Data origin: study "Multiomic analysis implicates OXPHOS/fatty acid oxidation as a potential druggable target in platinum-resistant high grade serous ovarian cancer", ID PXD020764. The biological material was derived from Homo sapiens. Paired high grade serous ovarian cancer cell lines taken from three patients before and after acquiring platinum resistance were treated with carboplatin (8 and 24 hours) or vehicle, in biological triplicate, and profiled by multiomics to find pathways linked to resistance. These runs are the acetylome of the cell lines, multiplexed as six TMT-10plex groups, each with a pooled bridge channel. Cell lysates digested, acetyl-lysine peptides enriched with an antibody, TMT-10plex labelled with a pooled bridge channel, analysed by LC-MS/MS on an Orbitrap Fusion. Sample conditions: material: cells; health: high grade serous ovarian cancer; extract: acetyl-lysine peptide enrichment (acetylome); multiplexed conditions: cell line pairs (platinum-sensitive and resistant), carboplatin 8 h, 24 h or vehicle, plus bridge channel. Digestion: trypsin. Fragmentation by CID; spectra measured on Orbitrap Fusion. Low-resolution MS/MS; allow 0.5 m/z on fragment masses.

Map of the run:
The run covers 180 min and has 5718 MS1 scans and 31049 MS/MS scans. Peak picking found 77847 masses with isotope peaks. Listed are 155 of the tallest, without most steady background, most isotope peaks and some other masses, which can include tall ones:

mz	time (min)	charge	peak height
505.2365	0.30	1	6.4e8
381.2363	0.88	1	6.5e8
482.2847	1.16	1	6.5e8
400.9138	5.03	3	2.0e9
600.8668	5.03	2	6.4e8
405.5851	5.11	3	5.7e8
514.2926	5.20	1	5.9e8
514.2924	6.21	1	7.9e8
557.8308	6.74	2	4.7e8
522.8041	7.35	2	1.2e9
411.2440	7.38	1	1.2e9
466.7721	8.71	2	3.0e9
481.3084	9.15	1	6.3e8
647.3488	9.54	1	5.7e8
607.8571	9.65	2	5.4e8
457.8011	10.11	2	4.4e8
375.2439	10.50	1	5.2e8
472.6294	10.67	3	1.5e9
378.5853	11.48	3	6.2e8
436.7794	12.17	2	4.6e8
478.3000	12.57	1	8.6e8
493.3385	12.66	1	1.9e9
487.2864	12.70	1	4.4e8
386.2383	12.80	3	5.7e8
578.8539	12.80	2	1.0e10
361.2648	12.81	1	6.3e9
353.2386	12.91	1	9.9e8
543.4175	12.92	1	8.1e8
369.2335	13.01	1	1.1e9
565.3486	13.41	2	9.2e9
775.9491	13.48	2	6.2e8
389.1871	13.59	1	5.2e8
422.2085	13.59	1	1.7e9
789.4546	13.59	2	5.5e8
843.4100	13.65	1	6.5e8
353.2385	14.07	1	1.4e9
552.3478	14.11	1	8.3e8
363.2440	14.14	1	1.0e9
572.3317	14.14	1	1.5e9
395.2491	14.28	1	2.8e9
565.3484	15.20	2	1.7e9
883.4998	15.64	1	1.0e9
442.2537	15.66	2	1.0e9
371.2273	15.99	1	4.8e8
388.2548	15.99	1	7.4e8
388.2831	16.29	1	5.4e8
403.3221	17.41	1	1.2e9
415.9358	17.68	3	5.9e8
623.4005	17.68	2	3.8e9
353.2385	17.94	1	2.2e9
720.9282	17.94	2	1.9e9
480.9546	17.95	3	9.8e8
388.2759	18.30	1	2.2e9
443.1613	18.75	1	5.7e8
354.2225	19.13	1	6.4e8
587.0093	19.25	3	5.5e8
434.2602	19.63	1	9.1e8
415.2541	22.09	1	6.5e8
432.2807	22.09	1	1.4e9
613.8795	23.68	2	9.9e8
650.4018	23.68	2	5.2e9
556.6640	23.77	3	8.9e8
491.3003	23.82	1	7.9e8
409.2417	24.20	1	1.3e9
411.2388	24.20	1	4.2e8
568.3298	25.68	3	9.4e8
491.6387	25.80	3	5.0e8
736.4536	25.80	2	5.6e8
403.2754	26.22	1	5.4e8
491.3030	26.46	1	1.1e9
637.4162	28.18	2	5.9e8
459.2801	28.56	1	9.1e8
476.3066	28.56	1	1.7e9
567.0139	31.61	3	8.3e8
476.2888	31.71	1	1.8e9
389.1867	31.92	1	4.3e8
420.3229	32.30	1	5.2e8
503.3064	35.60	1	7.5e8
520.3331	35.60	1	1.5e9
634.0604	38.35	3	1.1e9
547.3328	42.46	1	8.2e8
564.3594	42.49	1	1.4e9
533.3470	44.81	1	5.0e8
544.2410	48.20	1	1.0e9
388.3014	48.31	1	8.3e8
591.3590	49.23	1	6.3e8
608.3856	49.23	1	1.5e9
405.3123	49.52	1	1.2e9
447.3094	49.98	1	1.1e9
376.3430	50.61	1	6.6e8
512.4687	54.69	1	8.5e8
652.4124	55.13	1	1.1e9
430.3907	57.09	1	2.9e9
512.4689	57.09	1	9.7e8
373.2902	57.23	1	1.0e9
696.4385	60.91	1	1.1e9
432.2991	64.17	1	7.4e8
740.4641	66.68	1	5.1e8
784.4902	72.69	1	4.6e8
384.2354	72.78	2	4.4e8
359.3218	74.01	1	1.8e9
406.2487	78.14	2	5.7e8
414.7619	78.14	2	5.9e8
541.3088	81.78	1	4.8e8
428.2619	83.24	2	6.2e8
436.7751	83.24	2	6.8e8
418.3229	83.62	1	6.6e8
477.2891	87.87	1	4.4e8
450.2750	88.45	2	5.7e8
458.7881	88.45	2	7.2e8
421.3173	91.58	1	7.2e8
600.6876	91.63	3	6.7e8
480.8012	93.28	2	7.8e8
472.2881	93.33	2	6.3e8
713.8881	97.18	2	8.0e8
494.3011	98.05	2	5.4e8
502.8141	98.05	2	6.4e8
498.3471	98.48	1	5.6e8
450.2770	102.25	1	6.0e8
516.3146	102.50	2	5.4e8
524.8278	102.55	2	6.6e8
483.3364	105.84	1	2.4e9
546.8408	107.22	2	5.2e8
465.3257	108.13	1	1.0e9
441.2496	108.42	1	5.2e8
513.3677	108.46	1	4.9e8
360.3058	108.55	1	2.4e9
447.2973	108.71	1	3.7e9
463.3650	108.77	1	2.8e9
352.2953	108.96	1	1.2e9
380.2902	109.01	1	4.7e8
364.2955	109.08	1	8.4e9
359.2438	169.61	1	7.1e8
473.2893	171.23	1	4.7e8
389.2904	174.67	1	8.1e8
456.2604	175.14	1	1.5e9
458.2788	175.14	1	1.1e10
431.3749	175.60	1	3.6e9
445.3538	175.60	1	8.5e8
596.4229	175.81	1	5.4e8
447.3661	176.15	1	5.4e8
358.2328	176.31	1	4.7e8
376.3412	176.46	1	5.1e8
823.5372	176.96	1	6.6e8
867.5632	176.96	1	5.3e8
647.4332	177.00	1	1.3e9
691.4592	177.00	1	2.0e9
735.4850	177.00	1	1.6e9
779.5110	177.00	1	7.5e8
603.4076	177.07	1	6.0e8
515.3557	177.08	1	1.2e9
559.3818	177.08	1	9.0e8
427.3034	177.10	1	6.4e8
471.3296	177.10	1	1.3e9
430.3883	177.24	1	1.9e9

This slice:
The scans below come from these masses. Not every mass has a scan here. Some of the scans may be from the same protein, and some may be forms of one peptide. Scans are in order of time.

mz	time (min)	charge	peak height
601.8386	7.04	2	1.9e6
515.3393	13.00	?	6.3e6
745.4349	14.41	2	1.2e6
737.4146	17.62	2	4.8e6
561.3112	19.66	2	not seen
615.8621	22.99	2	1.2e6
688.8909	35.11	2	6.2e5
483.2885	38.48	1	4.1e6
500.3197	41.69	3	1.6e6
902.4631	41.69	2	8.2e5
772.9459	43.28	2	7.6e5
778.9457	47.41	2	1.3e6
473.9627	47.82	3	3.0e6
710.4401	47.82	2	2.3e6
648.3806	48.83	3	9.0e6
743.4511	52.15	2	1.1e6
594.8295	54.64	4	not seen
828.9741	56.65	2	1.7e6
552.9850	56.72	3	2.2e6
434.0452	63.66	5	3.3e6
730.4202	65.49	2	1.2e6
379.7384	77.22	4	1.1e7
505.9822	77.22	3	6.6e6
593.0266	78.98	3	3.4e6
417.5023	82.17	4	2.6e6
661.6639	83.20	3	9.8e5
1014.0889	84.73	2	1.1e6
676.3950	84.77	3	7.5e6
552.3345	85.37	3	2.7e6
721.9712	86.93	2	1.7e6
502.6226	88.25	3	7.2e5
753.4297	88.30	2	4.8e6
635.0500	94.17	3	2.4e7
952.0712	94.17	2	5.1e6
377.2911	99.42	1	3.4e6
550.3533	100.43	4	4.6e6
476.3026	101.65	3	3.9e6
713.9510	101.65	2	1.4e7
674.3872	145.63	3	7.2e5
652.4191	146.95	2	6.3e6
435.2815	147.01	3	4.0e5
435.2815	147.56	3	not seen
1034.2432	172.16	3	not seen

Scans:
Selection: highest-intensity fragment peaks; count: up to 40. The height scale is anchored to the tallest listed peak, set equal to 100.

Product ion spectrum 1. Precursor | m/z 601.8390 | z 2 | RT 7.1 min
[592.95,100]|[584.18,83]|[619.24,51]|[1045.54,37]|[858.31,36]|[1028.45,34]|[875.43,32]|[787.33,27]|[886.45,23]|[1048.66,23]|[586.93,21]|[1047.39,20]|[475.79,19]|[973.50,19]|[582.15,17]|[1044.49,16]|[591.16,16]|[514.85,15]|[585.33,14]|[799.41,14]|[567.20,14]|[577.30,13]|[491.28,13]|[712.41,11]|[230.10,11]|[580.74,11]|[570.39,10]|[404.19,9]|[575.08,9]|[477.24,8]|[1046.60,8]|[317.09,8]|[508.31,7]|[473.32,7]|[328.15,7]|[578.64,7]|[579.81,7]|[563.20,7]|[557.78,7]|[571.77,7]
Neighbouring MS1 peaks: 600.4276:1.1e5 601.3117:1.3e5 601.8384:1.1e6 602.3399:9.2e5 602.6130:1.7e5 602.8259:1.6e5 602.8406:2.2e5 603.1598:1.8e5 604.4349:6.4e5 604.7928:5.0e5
What each peak is: {"y(5)": 584.18, "y(6)": 712.41, "y(7)": 799.41, "y(8)": 886.45, "b(1)": 317.09, "b(2)": 404.19, "b(3)": 491.28, "b(4)": 619.24, "b(6)": 787.33, "b(7)": 858.31, "b(8)": 1028.45, "b(8) 2+": 514.85, "y(2)-NH3": 328.15, "y(5)-NH3": 567.20, "b(3)-H2O": 473.32, "prec-H2O 2+": 592.95, "y(5) 13C": 585.33}
Proposed sequence: [TMT6plex]-SSSQPAAK[Acetyl]R
Chance of being right: 99%

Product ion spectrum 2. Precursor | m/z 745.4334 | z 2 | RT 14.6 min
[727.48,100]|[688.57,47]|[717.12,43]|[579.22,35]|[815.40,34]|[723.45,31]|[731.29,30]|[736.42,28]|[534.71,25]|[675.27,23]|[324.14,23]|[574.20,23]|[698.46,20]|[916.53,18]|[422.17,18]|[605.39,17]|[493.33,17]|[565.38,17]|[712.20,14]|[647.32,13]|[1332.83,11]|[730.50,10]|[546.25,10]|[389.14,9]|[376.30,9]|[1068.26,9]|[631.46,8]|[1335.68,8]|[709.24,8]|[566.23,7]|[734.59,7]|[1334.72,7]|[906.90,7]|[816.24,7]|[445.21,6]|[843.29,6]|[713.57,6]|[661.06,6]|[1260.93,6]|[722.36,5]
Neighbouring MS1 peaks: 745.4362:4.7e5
What each peak is: {"y(1)": 376.30, "y(3)": 647.32, "y(5)": 815.40, "y(6)": 916.53, "b(2)": 445.21, "b(3)": 574.20, "b(4)": 675.27, "b(6)": 843.29, "y(2) or a(3)": 546.25, "prec-H2O 2+": 736.42, "y(5) 13C": 816.24}
Proposed sequence: [TMT6plex]-SQETPATK[Acetyl]K[TMT6plex]
Chance of being right: 99%

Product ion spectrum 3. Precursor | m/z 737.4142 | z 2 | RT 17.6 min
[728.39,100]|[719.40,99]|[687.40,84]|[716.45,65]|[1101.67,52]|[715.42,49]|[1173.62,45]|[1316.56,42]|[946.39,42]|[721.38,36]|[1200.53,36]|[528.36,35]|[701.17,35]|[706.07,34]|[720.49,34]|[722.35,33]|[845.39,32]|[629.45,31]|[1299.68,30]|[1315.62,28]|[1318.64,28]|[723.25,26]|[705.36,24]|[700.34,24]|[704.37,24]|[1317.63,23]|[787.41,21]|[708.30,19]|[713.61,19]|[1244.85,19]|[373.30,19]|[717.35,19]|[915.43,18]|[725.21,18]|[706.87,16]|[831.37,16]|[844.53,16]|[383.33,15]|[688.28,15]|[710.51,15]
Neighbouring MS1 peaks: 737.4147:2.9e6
What each peak is: {"y(3)": 373.30, "y(7)": 687.40, "y(9)": 845.39, "y(10)": 946.39, "y(12)": 1173.62, "b(3)": 528.36, "b(4)": 629.45, "b(5)": 700.34, "b(6)": 787.41, "b(7)": 844.53, "b(8)": 915.43, "b(10)": 1101.67, "b(11)": 1200.53, "b(12)": 1299.68, "prec-H2O 2+": 728.39, "y(7) 13C": 688.28}
Proposed sequence: [TMT6plex]-AGK[Acetyl]TASGAGEVVR
Chance of being right: 99%

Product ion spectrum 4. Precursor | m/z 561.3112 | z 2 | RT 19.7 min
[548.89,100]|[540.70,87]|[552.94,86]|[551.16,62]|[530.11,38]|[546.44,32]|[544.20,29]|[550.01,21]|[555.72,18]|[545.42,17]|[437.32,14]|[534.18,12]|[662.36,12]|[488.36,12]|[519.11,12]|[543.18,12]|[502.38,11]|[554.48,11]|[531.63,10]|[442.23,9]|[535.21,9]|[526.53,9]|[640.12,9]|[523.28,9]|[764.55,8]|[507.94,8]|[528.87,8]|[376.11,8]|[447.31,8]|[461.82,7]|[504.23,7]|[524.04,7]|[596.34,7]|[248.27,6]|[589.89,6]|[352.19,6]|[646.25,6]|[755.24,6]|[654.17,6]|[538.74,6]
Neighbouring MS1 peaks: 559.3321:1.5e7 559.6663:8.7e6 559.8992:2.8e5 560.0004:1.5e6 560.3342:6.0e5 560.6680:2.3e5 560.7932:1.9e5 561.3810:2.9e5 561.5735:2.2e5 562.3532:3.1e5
What each peak is: nothing assigned
Proposed sequence: unassigned

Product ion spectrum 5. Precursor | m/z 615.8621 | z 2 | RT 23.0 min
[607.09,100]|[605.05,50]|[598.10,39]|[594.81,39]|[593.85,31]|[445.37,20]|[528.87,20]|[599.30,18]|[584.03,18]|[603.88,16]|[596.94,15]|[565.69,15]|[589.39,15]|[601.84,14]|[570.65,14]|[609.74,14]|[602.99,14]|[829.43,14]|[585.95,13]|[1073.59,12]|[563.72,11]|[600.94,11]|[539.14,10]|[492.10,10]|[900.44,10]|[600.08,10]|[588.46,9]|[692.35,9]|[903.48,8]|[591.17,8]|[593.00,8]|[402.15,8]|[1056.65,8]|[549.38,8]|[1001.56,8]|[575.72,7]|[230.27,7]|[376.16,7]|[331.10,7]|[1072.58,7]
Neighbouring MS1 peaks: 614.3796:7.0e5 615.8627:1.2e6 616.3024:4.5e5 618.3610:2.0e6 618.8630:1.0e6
What each peak is: {"y(3)": 492.10, "y(4)": 605.05, "y(5)": 692.35, "y(6)": 829.43, "y(7)": 900.44, "b(1)": 331.10, "b(2)": 402.15, "b(3)": 539.14, "b(7)": 1056.65, "b(7) 2+": 528.87, "prec-H2O 2+": 607.09}
Proposed sequence: [TMT6plex]-TAHSLFK[Acetyl]R
Chance of being right: 99%

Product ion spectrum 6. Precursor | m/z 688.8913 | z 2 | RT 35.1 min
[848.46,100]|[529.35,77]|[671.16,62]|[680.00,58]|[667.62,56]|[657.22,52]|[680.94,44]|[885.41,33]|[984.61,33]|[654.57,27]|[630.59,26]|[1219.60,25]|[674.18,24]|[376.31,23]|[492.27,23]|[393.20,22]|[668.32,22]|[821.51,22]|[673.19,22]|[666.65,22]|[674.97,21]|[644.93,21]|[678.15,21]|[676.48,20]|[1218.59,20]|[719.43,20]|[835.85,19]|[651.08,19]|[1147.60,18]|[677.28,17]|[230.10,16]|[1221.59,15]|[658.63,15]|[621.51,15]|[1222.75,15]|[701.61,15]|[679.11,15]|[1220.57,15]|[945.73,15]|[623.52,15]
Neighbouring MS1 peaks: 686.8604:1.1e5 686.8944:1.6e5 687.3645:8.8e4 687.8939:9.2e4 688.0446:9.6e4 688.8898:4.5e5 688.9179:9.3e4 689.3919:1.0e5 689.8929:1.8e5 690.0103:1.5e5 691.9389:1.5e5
What each peak is: {"y(5)": 529.35, "y(8)": 885.41, "y(9)": 984.61, "b(1)": 393.20, "b(2)": 492.27, "b(4)": 719.43, "b(5)": 848.46, "prec-H2O 2+": 680.00}
Proposed sequence: [TMT6plex]-YVGK[Acetyl]EPSGLR
Chance of being right: 99%

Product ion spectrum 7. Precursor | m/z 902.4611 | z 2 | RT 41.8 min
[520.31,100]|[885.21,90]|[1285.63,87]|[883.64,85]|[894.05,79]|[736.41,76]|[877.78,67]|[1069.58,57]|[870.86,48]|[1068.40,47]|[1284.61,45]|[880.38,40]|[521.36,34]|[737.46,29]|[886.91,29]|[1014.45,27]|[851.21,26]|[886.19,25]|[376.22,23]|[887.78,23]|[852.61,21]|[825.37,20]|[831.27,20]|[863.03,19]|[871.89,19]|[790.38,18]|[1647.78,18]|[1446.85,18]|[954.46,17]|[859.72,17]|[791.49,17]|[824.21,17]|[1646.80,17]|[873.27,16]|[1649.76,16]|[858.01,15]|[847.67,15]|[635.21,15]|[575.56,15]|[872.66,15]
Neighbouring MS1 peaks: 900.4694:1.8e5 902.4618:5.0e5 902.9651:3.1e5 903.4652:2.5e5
What each peak is: {"y(1)": 376.22, "y(3)": 520.31, "y(4)": 635.21, "y(5)": 736.41, "y(7)": 1014.45, "b(4)": 790.38, "b(6)": 1068.40, "b(8)": 1284.61, "y(3) 13C": 521.36, "y(5) 13C": 737.46}
Proposed sequence: [TMT6plex]-EFNK[Acetyl]YDTDGSK[TMT6plex]
Chance of being right: 99%

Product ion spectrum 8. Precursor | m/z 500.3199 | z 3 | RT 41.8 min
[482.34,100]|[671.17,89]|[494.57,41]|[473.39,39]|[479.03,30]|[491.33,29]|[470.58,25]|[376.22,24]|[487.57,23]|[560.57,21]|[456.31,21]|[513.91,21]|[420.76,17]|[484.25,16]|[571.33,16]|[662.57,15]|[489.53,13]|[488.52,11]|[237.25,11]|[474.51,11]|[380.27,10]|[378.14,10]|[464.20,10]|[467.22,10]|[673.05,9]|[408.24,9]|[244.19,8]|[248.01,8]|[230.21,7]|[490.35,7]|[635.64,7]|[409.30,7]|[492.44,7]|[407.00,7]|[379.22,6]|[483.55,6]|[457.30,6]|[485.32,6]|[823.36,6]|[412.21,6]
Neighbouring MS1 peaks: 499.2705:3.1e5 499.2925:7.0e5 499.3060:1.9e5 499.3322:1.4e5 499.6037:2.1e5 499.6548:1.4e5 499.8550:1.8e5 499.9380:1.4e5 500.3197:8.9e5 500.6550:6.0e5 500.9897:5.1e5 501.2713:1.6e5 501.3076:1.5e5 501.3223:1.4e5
What each peak is: {"y(1)": 376.22, "y(2)": 473.39, "y(2) 2+": 237.25, "y(3)": 560.57, "b(6) 2+": 420.76, "b(7) 2+": 470.58, "b(8) 2+": 513.91, "y(2)-NH3": 456.31, "y(6)-H2O 2+": 407.00, "b(2)-NH3": 482.34, "prec-H2O 3+": 494.57, "y(2)-NH3 13C": 457.30, "y(2) 13C": 474.51}
Proposed sequence: [TMT6plex]-IRGINGVSPK[TMT6plex]
Chance of being right: 90%

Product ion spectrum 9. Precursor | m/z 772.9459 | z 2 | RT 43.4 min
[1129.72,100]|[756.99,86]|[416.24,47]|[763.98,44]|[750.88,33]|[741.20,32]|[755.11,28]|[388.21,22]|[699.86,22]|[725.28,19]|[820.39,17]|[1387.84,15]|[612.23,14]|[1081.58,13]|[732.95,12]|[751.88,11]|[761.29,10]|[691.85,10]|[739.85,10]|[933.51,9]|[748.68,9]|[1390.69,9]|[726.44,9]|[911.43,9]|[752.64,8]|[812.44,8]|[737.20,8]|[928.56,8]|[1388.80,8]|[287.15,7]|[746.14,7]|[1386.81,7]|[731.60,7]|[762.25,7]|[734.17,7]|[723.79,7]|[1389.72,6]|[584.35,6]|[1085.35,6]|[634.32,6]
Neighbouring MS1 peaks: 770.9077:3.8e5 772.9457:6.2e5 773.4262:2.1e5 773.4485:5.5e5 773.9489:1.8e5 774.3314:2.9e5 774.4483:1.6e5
What each peak is: {"y(5)": 634.32, "y(7)": 820.39, "y(8)": 933.51, "y(10)": 1129.72, "b(1)": 287.15, "b(2)": 416.24, "b(4)": 612.23, "b(5)": 725.28, "b(6)": 812.44, "b(7)": 911.43, "b(8)": 1081.58, "a(2)": 388.21, "a(4)": 584.35, "prec-H2O 2+": 763.98, "b(5) 13C": 726.44}
Proposed sequence: [TMT6plex]-GEPVISVK[Acetyl]TTSR
Chance of being right: 99%

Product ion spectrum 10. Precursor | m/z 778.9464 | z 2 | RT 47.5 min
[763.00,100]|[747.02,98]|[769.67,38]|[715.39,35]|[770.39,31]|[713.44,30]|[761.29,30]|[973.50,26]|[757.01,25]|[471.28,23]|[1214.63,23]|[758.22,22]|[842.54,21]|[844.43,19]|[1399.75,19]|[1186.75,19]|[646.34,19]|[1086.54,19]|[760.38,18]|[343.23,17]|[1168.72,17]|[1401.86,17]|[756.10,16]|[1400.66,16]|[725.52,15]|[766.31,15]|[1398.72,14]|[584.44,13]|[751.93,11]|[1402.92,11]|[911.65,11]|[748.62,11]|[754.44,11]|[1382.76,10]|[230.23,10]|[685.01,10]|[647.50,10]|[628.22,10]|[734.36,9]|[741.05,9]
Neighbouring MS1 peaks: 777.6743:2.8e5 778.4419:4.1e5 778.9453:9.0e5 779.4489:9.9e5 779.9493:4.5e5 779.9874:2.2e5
What each peak is: {"y(5)": 628.22, "y(6)": 715.39, "y(7)": 844.43, "y(8)": 973.50, "y(9)": 1086.54, "y(10)": 1214.63, "b(1)": 343.23, "b(2)": 471.28, "b(3)": 584.44, "b(4)": 713.44, "b(5)": 842.54, "b(8)": 1186.75, "b(10)": 1382.76, "b(8)-H2O": 1168.72, "prec-H2O 2+": 769.67}
Proposed sequence: [TMT6plex]-LQIEESSK[Acetyl]PVR
Chance of being right: 99%

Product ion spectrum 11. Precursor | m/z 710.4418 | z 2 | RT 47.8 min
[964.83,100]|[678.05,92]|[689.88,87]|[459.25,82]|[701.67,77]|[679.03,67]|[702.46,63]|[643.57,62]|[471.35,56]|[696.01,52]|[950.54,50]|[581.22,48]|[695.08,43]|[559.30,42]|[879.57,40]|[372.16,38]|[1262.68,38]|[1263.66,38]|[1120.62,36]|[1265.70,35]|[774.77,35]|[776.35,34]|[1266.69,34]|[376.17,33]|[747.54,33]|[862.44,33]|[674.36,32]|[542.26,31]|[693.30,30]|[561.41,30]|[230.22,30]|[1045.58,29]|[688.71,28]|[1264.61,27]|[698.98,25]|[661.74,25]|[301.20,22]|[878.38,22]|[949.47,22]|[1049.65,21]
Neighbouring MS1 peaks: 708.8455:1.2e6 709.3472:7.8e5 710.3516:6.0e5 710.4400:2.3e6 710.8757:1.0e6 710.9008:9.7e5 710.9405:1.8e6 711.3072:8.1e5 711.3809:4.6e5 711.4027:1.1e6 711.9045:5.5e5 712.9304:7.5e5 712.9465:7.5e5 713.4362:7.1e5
What each peak is: {"y(1)": 376.17, "y(3)": 561.41, "y(5)": 878.38, "y(6)": 949.47, "b(1)": 301.20, "b(2)": 372.16, "b(3)": 471.35, "b(4)": 542.26, "prec-H2O 2+": 701.67}
Proposed sequence: [TMT6plex]-AAVAFK[Acetyl]NAK[TMT6plex]
Chance of being right: 99%

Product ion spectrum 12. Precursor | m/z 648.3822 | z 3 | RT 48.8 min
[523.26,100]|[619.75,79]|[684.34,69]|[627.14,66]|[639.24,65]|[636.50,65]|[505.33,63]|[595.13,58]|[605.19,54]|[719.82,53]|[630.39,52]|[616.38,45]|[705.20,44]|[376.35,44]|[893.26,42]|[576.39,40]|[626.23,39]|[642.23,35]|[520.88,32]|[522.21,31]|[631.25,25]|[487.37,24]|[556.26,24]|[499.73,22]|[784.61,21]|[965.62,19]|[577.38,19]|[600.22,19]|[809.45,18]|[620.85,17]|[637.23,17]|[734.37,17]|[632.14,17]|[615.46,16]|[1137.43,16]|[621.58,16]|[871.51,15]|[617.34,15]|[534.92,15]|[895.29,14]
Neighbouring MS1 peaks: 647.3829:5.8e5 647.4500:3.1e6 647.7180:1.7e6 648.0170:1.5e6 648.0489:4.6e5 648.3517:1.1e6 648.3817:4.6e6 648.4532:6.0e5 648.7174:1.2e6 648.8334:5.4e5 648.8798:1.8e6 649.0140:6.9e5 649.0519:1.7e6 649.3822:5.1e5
What each peak is: {"y(1)": 376.35, "y(2)": 505.33, "y(3)": 576.39, "y(4)": 705.20, "b(7) 2+": 534.92, "b(8) 2+": 619.75, "b(9) 2+": 684.34, "b(10) 2+": 719.82, "b(11) 2+": 784.61, "y(2)-H2O": 487.37, "y(3) 13C": 577.38}
Proposed sequence: [TMT6plex]-RLQEIAQK[Acetyl]EAEK[TMT6plex]
Chance of being right: 99%

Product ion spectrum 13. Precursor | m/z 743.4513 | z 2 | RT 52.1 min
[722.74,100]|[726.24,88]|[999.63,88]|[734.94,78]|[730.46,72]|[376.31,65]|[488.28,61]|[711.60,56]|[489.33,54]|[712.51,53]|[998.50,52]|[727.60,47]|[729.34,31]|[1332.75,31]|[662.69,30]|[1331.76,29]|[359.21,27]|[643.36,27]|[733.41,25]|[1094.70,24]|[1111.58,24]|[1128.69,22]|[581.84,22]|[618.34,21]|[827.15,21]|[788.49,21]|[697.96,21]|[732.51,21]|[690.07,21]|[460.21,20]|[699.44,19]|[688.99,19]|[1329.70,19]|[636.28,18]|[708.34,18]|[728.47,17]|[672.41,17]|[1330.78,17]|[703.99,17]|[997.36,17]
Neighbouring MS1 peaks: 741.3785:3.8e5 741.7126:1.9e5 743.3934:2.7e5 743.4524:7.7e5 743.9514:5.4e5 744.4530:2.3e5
What each peak is: {"y(1)": 376.31, "y(3)": 618.34, "y(4)": 788.49, "y(6)": 998.50, "b(1)": 359.21, "b(2)": 488.28, "a(2)": 460.21}
Proposed sequence: [TMT6plex]-EEPIK[Acetyl]EIK[TMT6plex]
Chance of being right: 99%

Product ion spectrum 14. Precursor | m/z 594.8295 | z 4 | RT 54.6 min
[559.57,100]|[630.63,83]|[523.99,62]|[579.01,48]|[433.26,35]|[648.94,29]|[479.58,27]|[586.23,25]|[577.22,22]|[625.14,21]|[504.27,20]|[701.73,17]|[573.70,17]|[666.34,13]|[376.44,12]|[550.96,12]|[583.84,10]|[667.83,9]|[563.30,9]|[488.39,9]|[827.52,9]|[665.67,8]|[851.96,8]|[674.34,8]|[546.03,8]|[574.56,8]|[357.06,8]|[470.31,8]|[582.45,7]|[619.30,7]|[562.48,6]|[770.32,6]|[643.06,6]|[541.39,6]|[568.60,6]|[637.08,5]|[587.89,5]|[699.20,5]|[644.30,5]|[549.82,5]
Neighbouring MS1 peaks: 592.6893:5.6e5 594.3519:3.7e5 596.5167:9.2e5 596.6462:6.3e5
What each peak is: {"y(1)": 376.44, "y(2)": 433.26, "y(3)": 504.27, "y(4)": 674.34, "y(10) 2+": 630.63, "y(11) 2+": 666.34, "y(12) 2+": 701.73, "b(9) 2+": 488.39, "b(10) 2+": 523.99, "b(11) 2+": 559.57, "b(12) 2+": 587.89, "b(17) 2+": 851.96, "b(12)-H2O 2+": 579.01}
Proposed sequence: [TMT6plex]-VASGSTATAAAGPSC[Carbamidomethyl]ALK[Acetyl]AGK[TMT6plex]
Chance of being right: 90%

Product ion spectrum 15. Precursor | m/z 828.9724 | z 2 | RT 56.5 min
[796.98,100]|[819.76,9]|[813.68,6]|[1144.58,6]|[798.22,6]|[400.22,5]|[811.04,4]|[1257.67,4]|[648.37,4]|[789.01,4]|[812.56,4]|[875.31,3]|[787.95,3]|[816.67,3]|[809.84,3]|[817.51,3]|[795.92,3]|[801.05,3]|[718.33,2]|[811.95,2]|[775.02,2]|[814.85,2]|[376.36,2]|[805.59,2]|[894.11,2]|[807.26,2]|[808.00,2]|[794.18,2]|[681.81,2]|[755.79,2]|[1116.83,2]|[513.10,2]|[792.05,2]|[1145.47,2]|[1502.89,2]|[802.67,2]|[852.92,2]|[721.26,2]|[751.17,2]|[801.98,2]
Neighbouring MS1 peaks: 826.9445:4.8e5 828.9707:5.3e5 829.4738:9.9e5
What each peak is: {"y(1)": 376.36, "b(4)": 648.37, "b(6)": 875.31, "prec-H2O 2+": 819.76}
Proposed sequence: [TMT6plex]-AFSIGK[Acetyl]M[Oxidation]STAK[TMT6plex]
Chance of being right: 90%

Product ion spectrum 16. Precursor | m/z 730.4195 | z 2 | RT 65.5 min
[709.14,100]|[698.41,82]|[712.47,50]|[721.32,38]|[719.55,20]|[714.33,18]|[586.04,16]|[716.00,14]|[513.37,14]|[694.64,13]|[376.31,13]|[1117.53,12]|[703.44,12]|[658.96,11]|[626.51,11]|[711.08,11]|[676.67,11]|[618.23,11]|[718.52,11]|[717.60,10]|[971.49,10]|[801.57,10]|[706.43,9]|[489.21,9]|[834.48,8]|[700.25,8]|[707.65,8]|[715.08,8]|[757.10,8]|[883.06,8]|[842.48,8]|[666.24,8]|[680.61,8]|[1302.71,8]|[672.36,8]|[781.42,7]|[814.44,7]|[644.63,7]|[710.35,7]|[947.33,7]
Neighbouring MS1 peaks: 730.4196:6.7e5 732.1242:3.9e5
What each peak is: {"y(4)": 376.31, "y(5)": 489.21, "y(6)": 618.23, "y(8)": 834.48, "y(9)": 947.33, "y(10)": 1117.53, "b(2)": 513.37, "b(3)": 626.51, "b(5)": 842.48, "b(6)": 971.49, "a(5)": 814.44, "prec-H2O 2+": 721.32}
Proposed sequence: [TMT6plex]-LK[Acetyl]LSEELSGGR
Chance of being right: 99%

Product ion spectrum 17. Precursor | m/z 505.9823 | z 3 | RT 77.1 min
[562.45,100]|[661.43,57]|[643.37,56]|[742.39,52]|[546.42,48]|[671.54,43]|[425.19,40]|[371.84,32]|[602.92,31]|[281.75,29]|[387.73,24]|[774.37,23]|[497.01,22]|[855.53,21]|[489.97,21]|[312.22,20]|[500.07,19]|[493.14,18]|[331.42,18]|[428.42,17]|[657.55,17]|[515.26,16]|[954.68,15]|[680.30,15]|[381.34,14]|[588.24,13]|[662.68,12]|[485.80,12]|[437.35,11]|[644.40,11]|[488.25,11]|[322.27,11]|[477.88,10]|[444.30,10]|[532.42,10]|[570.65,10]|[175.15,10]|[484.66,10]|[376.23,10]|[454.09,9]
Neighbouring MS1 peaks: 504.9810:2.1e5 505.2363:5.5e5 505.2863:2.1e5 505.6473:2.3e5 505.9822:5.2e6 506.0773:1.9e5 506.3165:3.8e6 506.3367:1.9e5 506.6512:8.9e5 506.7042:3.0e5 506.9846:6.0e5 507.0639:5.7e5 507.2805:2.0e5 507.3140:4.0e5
What each peak is: {"y(1)": 175.15, "y(2)": 312.22, "y(3)": 425.19, "y(4)": 562.45, "y(4) 2+": 281.75, "y(5)": 661.43, "y(5) 2+": 331.42, "y(6)": 774.37, "y(6) 2+": 387.73, "y(7) 2+": 437.35, "b(2)": 444.30, "b(3)": 515.26, "b(4)": 643.37, "b(5)": 742.39, "b(5) 2+": 371.84, "b(6)": 855.53, "b(6) 2+": 428.42, "b(7)": 954.68, "b(7) 2+": 477.88, "b(8) 2+": 546.42, "b(9) 2+": 602.92, "b(10) 2+": 671.54, "prec-H2O 3+": 500.07, "b(4) 13C": 644.40}
Proposed sequence: [TMT6plex]-TIAQVLVHLHR
Chance of being right: 99%

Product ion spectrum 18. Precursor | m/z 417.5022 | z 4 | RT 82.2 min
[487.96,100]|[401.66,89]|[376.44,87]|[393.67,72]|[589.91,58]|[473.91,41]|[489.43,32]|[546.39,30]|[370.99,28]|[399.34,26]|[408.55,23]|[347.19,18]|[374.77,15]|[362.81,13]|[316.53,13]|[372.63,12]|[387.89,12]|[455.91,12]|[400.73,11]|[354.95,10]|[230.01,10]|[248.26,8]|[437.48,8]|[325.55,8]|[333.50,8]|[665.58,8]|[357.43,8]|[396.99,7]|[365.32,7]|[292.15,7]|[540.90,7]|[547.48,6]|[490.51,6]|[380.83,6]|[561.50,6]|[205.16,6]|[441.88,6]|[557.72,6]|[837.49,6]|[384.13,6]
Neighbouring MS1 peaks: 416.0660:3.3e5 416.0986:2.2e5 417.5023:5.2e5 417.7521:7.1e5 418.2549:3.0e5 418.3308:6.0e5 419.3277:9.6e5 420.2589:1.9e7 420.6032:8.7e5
What each peak is: {"y(1)": 376.44, "y(2)": 489.43, "y(3)": 546.39, "y(4) 2+": 347.19, "y(7) 2+": 540.90, "b(4) 2+": 362.81, "b(5)": 837.49, "b(6) 2+": 487.96, "b(7) 2+": 561.50, "b(7) 3+": 374.77, "y(8) 3+ or b(8) 3+": 393.67, "y(3) 13C": 547.48}
Proposed sequence: [TMT6plex]-M[Oxidation]LPHLHFGLK[TMT6plex]
Chance of being right: 98%

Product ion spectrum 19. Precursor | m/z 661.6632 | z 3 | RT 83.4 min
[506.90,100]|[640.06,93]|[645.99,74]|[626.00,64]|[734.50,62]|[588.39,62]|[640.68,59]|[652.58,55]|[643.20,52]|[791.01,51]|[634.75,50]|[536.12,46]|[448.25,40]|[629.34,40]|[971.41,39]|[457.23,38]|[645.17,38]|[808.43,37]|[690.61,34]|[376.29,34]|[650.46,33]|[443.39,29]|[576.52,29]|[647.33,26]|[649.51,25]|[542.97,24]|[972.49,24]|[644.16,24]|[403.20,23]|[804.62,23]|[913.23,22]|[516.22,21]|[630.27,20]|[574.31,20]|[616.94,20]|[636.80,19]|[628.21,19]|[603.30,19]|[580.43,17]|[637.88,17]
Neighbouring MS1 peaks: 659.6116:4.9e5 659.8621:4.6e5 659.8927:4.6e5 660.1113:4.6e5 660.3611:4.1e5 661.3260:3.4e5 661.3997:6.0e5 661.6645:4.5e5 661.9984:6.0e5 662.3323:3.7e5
What each peak is: {"y(3)": 403.20, "y(4)": 516.22, "y(5)": 645.17, "y(6)": 808.43, "y(7)": 971.41, "y(8) 2+": 536.12, "b(5)": 913.23, "b(5) 2+": 457.23, "b(6) 2+": 506.90, "b(7) 2+": 588.39, "b(9) 2+": 734.50, "b(10) 2+": 791.01, "y(5)-NH3": 628.21, "y(7) 13C": 972.49}
Proposed sequence: [TMT6plex]-HWC[Carbamidomethyl]SIVYYELNNR
Chance of being right: 99%

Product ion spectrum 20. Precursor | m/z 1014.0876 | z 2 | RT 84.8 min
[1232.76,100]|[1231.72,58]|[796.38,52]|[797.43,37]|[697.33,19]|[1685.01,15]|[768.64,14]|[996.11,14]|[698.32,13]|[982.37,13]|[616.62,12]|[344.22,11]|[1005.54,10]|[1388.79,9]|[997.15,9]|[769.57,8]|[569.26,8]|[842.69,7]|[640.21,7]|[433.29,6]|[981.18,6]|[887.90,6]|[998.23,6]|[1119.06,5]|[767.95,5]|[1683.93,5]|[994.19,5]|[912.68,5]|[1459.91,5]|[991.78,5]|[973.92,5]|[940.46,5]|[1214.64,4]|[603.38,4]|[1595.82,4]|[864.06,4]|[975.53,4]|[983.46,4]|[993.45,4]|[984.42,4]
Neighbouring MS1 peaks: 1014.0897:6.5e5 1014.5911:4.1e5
What each peak is: {"y(2)": 433.29, "y(3)": 603.38, "y(9)": 1231.72, "y(9) 2+": 616.62, "y(14)": 1683.93, "y(14) 2+": 842.69, "b(1)": 344.22, "b(3)": 569.26, "b(4)": 640.21, "b(5)": 697.33, "b(6)": 796.38, "y(9)-NH3": 1214.64}
Proposed sequence: [TMT6plex]-NPQAGVPPFSSLK[Acetyl]GK[TMT6plex]
Chance of being right: 99%

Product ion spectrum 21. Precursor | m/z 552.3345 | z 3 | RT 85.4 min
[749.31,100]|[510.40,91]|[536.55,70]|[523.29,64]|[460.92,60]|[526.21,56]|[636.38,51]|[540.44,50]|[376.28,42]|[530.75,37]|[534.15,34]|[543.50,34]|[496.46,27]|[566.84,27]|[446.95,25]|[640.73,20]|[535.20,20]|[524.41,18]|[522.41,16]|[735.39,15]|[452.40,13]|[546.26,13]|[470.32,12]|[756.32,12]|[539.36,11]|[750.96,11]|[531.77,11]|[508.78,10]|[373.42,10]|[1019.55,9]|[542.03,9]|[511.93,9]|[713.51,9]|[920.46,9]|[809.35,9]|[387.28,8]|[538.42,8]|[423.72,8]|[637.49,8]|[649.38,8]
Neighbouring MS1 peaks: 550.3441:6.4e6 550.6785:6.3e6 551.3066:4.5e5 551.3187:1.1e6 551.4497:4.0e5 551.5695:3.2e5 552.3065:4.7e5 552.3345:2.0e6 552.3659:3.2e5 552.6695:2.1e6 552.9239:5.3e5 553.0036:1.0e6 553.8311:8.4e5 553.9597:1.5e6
What each peak is: {"y(1)": 376.28, "y(2)": 523.29, "y(3)": 636.38, "y(4)": 735.39, "b(5) 2+": 387.28, "b(6)": 920.46, "b(6) 2+": 460.92, "b(7)": 1019.55, "b(7) 2+": 510.40, "b(8) 2+": 566.84, "b(9) 2+": 640.73, "y(2) 13C": 524.41, "y(3) 13C": 637.49}
Proposed sequence: [TMT6plex]-MRGQAFVIFK[TMT6plex]
Chance of being right: 99%

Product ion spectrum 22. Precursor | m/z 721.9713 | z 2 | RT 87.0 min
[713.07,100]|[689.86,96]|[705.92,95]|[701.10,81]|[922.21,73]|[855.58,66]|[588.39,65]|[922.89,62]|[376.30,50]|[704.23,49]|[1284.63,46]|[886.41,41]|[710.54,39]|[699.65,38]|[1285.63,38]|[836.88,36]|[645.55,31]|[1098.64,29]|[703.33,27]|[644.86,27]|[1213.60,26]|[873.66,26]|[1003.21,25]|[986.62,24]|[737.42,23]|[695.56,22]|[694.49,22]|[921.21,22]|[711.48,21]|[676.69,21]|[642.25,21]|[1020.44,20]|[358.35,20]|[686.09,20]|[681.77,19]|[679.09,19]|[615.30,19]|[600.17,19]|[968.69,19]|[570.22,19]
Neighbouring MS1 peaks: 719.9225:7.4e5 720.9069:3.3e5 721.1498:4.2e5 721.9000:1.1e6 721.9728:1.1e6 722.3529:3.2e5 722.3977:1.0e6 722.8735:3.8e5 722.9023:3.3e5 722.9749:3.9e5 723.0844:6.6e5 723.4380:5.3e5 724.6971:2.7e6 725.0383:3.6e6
What each peak is: {"y(1)": 376.30, "y(3)": 588.39, "y(4)": 703.33, "y(5)": 873.66, "y(6)": 986.62, "b(3)": 570.22, "b(5)": 855.58, "b(6)": 968.69, "b(1) or y(1)-H2O": 358.35, "prec-H2O 2+": 713.07}
Proposed sequence: [TMT6plex]-QVLK[Acetyl]DLVK[TMT6plex]
Chance of being right: 99%

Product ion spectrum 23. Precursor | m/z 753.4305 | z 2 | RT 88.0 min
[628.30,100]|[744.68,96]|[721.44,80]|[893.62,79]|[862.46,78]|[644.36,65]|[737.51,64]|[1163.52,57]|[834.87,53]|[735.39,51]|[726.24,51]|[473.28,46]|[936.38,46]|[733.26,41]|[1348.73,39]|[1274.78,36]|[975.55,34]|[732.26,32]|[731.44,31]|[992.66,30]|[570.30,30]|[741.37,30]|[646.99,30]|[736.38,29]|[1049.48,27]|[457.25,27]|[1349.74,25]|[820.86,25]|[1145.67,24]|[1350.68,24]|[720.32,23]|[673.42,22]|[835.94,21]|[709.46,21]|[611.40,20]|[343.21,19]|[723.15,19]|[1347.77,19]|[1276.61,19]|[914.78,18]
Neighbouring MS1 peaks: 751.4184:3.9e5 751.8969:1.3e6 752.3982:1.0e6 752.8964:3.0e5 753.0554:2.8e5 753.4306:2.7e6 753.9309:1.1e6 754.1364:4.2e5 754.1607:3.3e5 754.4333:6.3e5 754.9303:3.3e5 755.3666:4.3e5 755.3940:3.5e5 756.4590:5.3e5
What each peak is: {"y(5)": 644.36, "y(7)": 936.38, "y(8)": 1049.48, "y(9)": 1163.52, "b(1)": 343.21, "b(2)": 457.25, "b(3)": 570.30, "b(4)": 733.26, "b(5)": 862.46, "b(6)": 975.55, "b(7)": 1145.67, "b(8)": 1274.78, "prec-H2O 2+": 744.68}
Proposed sequence: [TMT6plex]-LNLYELK[Acetyl]EGR
Chance of being right: 99%

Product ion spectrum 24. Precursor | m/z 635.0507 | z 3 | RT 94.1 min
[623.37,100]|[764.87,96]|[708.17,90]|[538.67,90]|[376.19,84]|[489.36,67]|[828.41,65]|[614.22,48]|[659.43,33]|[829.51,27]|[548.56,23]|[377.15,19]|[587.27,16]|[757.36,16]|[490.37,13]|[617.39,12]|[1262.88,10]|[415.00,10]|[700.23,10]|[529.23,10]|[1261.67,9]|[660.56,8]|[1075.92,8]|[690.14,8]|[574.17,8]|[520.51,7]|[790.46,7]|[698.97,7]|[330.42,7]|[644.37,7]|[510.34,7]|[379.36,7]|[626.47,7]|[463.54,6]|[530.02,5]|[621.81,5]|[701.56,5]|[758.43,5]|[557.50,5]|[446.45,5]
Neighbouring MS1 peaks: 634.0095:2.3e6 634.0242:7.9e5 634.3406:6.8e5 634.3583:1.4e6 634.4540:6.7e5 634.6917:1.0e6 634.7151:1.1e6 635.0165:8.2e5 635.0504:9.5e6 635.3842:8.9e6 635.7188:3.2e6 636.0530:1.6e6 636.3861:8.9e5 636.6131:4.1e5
What each peak is: {"y(1)": 376.19, "y(2)": 489.36, "y(3)": 659.43, "y(3) 2+": 330.42, "y(4)": 790.46, "y(5) 2+": 446.45, "y(7) 2+": 538.67, "b(4)": 644.37, "b(5)": 757.36, "b(6)": 828.41, "b(6) 2+": 415.00, "b(9) 2+": 557.50, "b(11) 2+": 708.17, "b(12) 2+": 764.87, "y(7)-H2O 2+": 529.23, "b(9)-H2O 2+": 548.56, "b(11)-H2O 2+": 698.97, "y(1) 13C": 377.15, "y(2) 13C": 490.37, "y(3) 13C": 660.56, "b(5) 13C": 758.43, "b(6) 13C": 829.51}
Proposed sequence: [TMT6plex]-EITALAPSTMK[Acetyl]IK[TMT6plex]
Chance of being right: 99%

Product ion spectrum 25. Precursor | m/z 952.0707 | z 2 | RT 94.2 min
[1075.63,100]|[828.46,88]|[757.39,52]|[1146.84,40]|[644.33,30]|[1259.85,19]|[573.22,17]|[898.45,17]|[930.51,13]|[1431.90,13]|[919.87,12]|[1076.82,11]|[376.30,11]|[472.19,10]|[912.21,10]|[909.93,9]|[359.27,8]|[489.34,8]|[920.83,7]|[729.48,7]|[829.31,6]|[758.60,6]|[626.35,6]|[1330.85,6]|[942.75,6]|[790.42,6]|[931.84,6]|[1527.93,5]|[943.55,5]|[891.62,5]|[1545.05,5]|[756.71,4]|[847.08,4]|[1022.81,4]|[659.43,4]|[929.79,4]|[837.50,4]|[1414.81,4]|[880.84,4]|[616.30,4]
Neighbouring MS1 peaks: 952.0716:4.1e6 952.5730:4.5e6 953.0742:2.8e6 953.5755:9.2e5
The same neutral mass as scan 24, in a different charge state and at about the same time. The peaks in common include scan 24's b(4), b(5), b(6), y(1), y(2), y(3) and y(4).
What each peak is: {"y(1)": 376.30, "y(2)": 489.34, "y(3)": 659.43, "y(4)": 790.42, "y(5)": 891.62, "y(7)": 1075.63, "y(8)": 1146.84, "y(9)": 1259.85, "y(10)": 1330.85, "y(11)": 1431.90, "y(12)": 1545.05, "b(2)": 472.19, "b(3)": 573.22, "b(4)": 644.33, "b(5)": 757.39, "b(6)": 828.46, "b(4)-H2O": 626.35, "a(4)": 616.30, "a(5)": 729.48, "b(6) 13C": 829.31, "y(7) 13C": 1076.82}
Proposed sequence: [TMT6plex]-EITALAPSTMK[Acetyl]IK[TMT6plex]
Chance of being right: 99%

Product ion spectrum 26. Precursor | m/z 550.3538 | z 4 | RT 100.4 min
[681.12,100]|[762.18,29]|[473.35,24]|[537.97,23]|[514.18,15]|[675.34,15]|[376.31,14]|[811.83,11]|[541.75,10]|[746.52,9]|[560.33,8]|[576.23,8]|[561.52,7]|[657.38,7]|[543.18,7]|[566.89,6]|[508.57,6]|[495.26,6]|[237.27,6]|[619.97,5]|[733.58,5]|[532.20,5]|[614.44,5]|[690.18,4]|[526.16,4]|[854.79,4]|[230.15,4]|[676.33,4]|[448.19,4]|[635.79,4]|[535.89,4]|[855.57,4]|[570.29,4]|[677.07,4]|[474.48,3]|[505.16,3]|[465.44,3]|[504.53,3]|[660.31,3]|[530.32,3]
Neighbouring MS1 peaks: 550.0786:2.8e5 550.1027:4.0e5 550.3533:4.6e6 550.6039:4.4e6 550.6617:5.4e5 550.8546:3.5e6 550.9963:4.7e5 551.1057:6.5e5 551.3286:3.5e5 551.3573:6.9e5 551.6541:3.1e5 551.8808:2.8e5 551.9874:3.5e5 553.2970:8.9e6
Compared with scan 8, this peptide measures about 699.45 Da heavier. The peaks in common include that scan's y(1), y(2) and y(3).
What each peak is: {"y(1)": 376.31, "y(2)": 473.35, "y(3)": 560.33, "b(4)": 660.31, "b(14) 3+": 576.23, "y(2) 13C": 474.48}
Proposed sequence: [TMT6plex]-LAFVIRIRGINGVSPK[TMT6plex]
Chance of being right: 99%

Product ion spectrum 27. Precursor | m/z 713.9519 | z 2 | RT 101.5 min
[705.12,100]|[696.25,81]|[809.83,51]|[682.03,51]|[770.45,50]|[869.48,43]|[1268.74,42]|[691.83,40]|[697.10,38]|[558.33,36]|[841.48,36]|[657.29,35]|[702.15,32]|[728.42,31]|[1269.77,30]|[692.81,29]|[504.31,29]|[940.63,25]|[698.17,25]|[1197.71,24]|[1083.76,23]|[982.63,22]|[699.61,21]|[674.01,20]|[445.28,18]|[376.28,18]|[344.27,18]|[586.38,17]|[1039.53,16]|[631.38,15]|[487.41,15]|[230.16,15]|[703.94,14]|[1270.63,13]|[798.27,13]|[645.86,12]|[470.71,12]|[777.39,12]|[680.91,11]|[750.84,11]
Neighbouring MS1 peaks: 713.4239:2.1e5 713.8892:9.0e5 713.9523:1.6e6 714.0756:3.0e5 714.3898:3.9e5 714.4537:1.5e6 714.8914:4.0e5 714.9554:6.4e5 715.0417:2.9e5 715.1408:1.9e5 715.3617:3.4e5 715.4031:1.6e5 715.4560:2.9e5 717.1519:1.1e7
What each peak is: {"y(5)": 487.41, "y(6)": 586.38, "y(7)": 699.61, "y(8)": 770.45, "y(9)": 869.48, "y(10)": 982.63, "y(11)": 1083.76, "b(1)": 344.27, "b(2)": 445.28, "b(3)": 558.33, "b(4)": 657.29, "b(5)": 728.42, "b(6)": 841.48, "b(7)": 940.63, "b(8)": 1039.53, "prec-H2O 2+": 705.12}
Proposed sequence: [TMT6plex]-NTLVAIVVGVGR
Chance of being right: 99%

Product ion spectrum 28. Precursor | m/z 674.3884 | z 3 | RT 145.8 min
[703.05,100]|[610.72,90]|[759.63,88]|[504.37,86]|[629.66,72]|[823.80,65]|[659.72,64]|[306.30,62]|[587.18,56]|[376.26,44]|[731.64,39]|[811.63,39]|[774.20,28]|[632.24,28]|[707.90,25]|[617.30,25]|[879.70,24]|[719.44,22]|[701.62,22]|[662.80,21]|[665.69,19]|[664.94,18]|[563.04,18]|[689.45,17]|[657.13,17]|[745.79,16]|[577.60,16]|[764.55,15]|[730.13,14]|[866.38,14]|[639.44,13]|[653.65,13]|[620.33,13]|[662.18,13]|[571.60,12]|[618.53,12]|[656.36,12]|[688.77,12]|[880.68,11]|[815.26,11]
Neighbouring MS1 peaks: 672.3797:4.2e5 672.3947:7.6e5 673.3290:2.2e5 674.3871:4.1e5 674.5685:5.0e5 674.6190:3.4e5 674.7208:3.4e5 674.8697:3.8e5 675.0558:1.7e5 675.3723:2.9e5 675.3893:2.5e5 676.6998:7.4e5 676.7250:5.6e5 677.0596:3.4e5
What each peak is: {"y(1)": 376.26, "y(2)": 504.37, "y(3)": 617.30, "y(4)": 764.55, "y(5)": 879.70, "b(9) 2+": 629.66, "b(10) 2+": 703.05, "b(11) 2+": 759.63, "b(12) 2+": 823.80, "b(8)-H2O 2+": 563.04, "b(9)-H2O 2+": 620.33, "y(5) 13C": 880.68}
Proposed sequence: [TMT6plex]-FHVDISLTDFIQK[TMT6plex]
Chance of being right: 90%

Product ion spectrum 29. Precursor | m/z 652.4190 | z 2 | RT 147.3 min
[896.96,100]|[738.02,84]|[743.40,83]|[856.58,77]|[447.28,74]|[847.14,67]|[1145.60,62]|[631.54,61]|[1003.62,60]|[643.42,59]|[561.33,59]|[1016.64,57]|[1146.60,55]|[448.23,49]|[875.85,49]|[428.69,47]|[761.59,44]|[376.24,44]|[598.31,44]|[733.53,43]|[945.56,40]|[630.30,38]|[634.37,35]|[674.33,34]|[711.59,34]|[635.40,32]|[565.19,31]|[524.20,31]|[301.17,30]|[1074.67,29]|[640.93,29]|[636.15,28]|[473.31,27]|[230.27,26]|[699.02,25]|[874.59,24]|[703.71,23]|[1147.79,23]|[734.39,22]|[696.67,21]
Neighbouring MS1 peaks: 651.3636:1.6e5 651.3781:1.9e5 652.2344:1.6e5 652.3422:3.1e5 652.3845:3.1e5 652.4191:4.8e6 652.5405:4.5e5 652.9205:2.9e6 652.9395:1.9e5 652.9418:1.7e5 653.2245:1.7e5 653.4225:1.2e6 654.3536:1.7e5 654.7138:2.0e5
What each peak is: {"y(6)": 630.30, "y(7)": 743.40, "y(8)": 856.58, "y(8) 2+": 428.69, "y(9)": 1003.62, "b(1)": 301.17, "b(3)": 561.33, "b(4)": 674.33, "b(5)": 761.59, "b(6)": 874.59, "b(7)": 945.56, "b(8)": 1016.64, "prec-H2O 2+": 643.42}
Proposed sequence: [TMT6plex]-AFLLSLAALR
Chance of being right: 99%

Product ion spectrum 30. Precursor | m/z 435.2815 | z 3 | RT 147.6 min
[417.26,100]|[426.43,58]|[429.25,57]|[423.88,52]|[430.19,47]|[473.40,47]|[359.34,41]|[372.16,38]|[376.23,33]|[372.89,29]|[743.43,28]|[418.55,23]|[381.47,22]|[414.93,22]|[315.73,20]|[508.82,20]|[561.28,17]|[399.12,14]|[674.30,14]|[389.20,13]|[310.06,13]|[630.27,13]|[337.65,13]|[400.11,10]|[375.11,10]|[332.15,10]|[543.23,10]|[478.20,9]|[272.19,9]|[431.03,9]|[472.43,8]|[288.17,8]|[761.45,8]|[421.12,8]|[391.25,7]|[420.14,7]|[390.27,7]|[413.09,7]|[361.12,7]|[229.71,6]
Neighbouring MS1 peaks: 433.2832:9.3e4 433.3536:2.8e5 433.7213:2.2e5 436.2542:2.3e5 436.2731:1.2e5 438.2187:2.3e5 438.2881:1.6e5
The same neutral mass as scan 29, in a different charge state and at about the same time. Shared peaks include scan 29's b(3), b(4), b(5), y(6) and y(7).
What each peak is: {"y(2)": 288.17, "y(3)": 359.34, "y(5) 2+": 272.19, "y(6)": 630.27, "y(6) 2+": 315.73, "y(7)": 743.43, "y(7) 2+": 372.16, "b(3)": 561.28, "b(4)": 674.30, "b(5)": 761.45, "b(5) 2+": 381.47, "b(7) 2+": 473.40, "b(8) 2+": 508.82, "y(4)-NH3": 413.09, "y(5) or b(3)-H2O": 543.23}
Proposed sequence: [TMT6plex]-AFLLSLAALR
Chance of being right: 99%

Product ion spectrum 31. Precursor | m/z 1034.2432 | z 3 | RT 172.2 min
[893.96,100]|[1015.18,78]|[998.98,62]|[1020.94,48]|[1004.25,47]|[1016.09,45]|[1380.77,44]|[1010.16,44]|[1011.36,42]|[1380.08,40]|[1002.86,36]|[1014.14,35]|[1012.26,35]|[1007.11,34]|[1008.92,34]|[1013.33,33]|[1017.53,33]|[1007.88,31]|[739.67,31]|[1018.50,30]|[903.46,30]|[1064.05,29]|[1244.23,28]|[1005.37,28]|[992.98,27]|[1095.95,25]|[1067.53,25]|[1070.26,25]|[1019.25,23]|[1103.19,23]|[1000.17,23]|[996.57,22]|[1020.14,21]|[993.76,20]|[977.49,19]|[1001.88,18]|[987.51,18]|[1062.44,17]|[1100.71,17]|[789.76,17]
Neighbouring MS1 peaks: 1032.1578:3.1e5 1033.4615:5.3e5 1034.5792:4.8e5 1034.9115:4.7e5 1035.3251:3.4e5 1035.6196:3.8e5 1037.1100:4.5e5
What each peak is: {"y(17) 2+": 987.51, "y(25) 2+": 1380.08, "b(12) 2+": 739.67, "b(15) 2+": 903.46}
Proposed sequence: [TMT6plex]-IPGSAVLIFNVHVIDFHNPADVVEIR
Chance of being right: 60%
Other possibilities: [TMT6plex]-PIVHLTPSLEVTPQAISVVQRDC[Carbamidomethyl]RR (confidence 10%)

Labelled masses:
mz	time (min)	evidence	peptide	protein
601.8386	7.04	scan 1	[TMT6plex]-SSSQPAAK[Acetyl]R	MTA2
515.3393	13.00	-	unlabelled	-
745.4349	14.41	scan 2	[TMT6plex]-SQETPATK[Acetyl]K[TMT6plex]	SNRPA
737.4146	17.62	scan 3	[TMT6plex]-AGK[Acetyl]TASGAGEVVR	ID1
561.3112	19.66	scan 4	unlabelled	-
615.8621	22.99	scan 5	[TMT6plex]-TAHSLFK[Acetyl]R	CSE1L
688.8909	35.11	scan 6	[TMT6plex]-YVGK[Acetyl]EPSGLR	GLS
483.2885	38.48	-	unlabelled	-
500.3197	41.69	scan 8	[TMT6plex]-IRGINGVSPK[TMT6plex]	RPL7
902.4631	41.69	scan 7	[TMT6plex]-EFNK[Acetyl]YDTDGSK[TMT6plex]	ACTR3
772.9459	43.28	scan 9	[TMT6plex]-GEPVISVK[Acetyl]TTSR	SAFB2
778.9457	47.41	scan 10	[TMT6plex]-LQIEESSK[Acetyl]PVR	GTF2F2
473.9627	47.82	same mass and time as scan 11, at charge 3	[TMT6plex]-AAVAFK[Acetyl]NAK[TMT6plex]	NAPG
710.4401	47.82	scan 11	[TMT6plex]-AAVAFK[Acetyl]NAK[TMT6plex]	NAPG
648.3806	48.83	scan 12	[TMT6plex]-RLQEIAQK[Acetyl]EAEK[TMT6plex]	POP1
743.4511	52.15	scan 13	[TMT6plex]-EEPIK[Acetyl]EIK[TMT6plex]	TCERG1
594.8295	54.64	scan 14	[TMT6plex]-VASGSTATAAAGPSC[Carbamidomethyl]ALK[Acetyl]AGK[TMT6plex]	ID1
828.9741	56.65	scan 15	[TMT6plex]-AFSIGK[Acetyl]M[Oxidation]STAK[TMT6plex]	U2SURP
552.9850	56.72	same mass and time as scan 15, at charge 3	[TMT6plex]-AFSIGK[Acetyl]M[Oxidation]STAK[TMT6plex]	U2SURP
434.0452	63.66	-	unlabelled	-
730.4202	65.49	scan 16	[TMT6plex]-LK[Acetyl]LSEELSGGR	ACTR3
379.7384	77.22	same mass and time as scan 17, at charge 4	[TMT6plex]-TIAQVLVHLHR	NAPG
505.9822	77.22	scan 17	[TMT6plex]-TIAQVLVHLHR	NAPG
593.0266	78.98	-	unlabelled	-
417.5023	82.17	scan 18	[TMT6plex]-M[Oxidation]LPHLHFGLK[TMT6plex]	KARS1
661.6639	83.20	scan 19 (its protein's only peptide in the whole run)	[TMT6plex]-HWC[Carbamidomethyl]SIVYYELNNR	SMAD5 (or a close relative) (rests on one peptide)
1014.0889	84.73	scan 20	[TMT6plex]-NPQAGVPPFSSLK[Acetyl]GK[TMT6plex]	BCL9L
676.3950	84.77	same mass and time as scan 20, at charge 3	[TMT6plex]-NPQAGVPPFSSLK[Acetyl]GK[TMT6plex]	BCL9L
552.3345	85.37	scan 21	[TMT6plex]-MRGQAFVIFK[TMT6plex]	SNRPA (or a close relative)
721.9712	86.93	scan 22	[TMT6plex]-QVLK[Acetyl]DLVK[TMT6plex]	EIF3E
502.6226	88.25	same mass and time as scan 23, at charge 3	[TMT6plex]-LNLYELK[Acetyl]EGR	PSMB3
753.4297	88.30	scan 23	[TMT6plex]-LNLYELK[Acetyl]EGR	PSMB3
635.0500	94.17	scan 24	[TMT6plex]-EITALAPSTMK[Acetyl]IK[TMT6plex]	ACTG1 (or a close relative)
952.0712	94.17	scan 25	[TMT6plex]-EITALAPSTMK[Acetyl]IK[TMT6plex]	ACTG1 (or a close relative)
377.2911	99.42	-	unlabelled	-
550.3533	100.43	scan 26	[TMT6plex]-LAFVIRIRGINGVSPK[TMT6plex]	RPL7
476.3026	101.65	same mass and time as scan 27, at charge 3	[TMT6plex]-NTLVAIVVGVGR	FKBP10
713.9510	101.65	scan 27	[TMT6plex]-NTLVAIVVGVGR	FKBP10
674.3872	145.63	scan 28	[TMT6plex]-FHVDISLTDFIQK[TMT6plex]	KARS1
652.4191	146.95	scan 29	[TMT6plex]-AFLLSLAALR	PLD3
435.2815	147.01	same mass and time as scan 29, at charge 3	[TMT6plex]-AFLLSLAALR	PLD3
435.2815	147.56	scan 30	[TMT6plex]-AFLLSLAALR	PLD3
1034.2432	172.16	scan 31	[TMT6plex]-IPGSAVLIFNVHVIDFHNPADVVEIR (uncertain)	FKBP10, if the peptide is right

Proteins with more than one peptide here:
- Scans 2 and 21: 2 peptides of U1 small nuclear ribonucleoprotein A (SNRPA, P09012). These scans cover residues 51-60 and 115-123 of its 282 residues. 1 of the peptides could also come from a close relative.
- Scans 3 and 14: 2 peptides of DNA-binding protein inhibitor ID-1 (ID1, P41134). These scans cover residues 3-33 of its 155 residues.
- Scans 7 and 16: 2 peptides of Actin-related protein 3 (ACTR3, P61158). These scans cover residues 241-251 and 347-357 of its 418 residues.
- Scans 8 and 26: 2 peptides of Large ribosomal subunit protein uL30 (RPL7, P18124). These scans cover residues 89-104 of its 248 residues.
- Scans 11 and 17: 2 peptides of Gamma-soluble NSF attachment protein (NAPG, Q99747). These scans cover residues 41-49 and 197-207 of its 312 residues.
- Scans 18 and 28: 2 peptides of Lysine--tRNA ligase (KARS1, Q15046). These scans cover residues 99-111 and 212-221 of its 597 residues.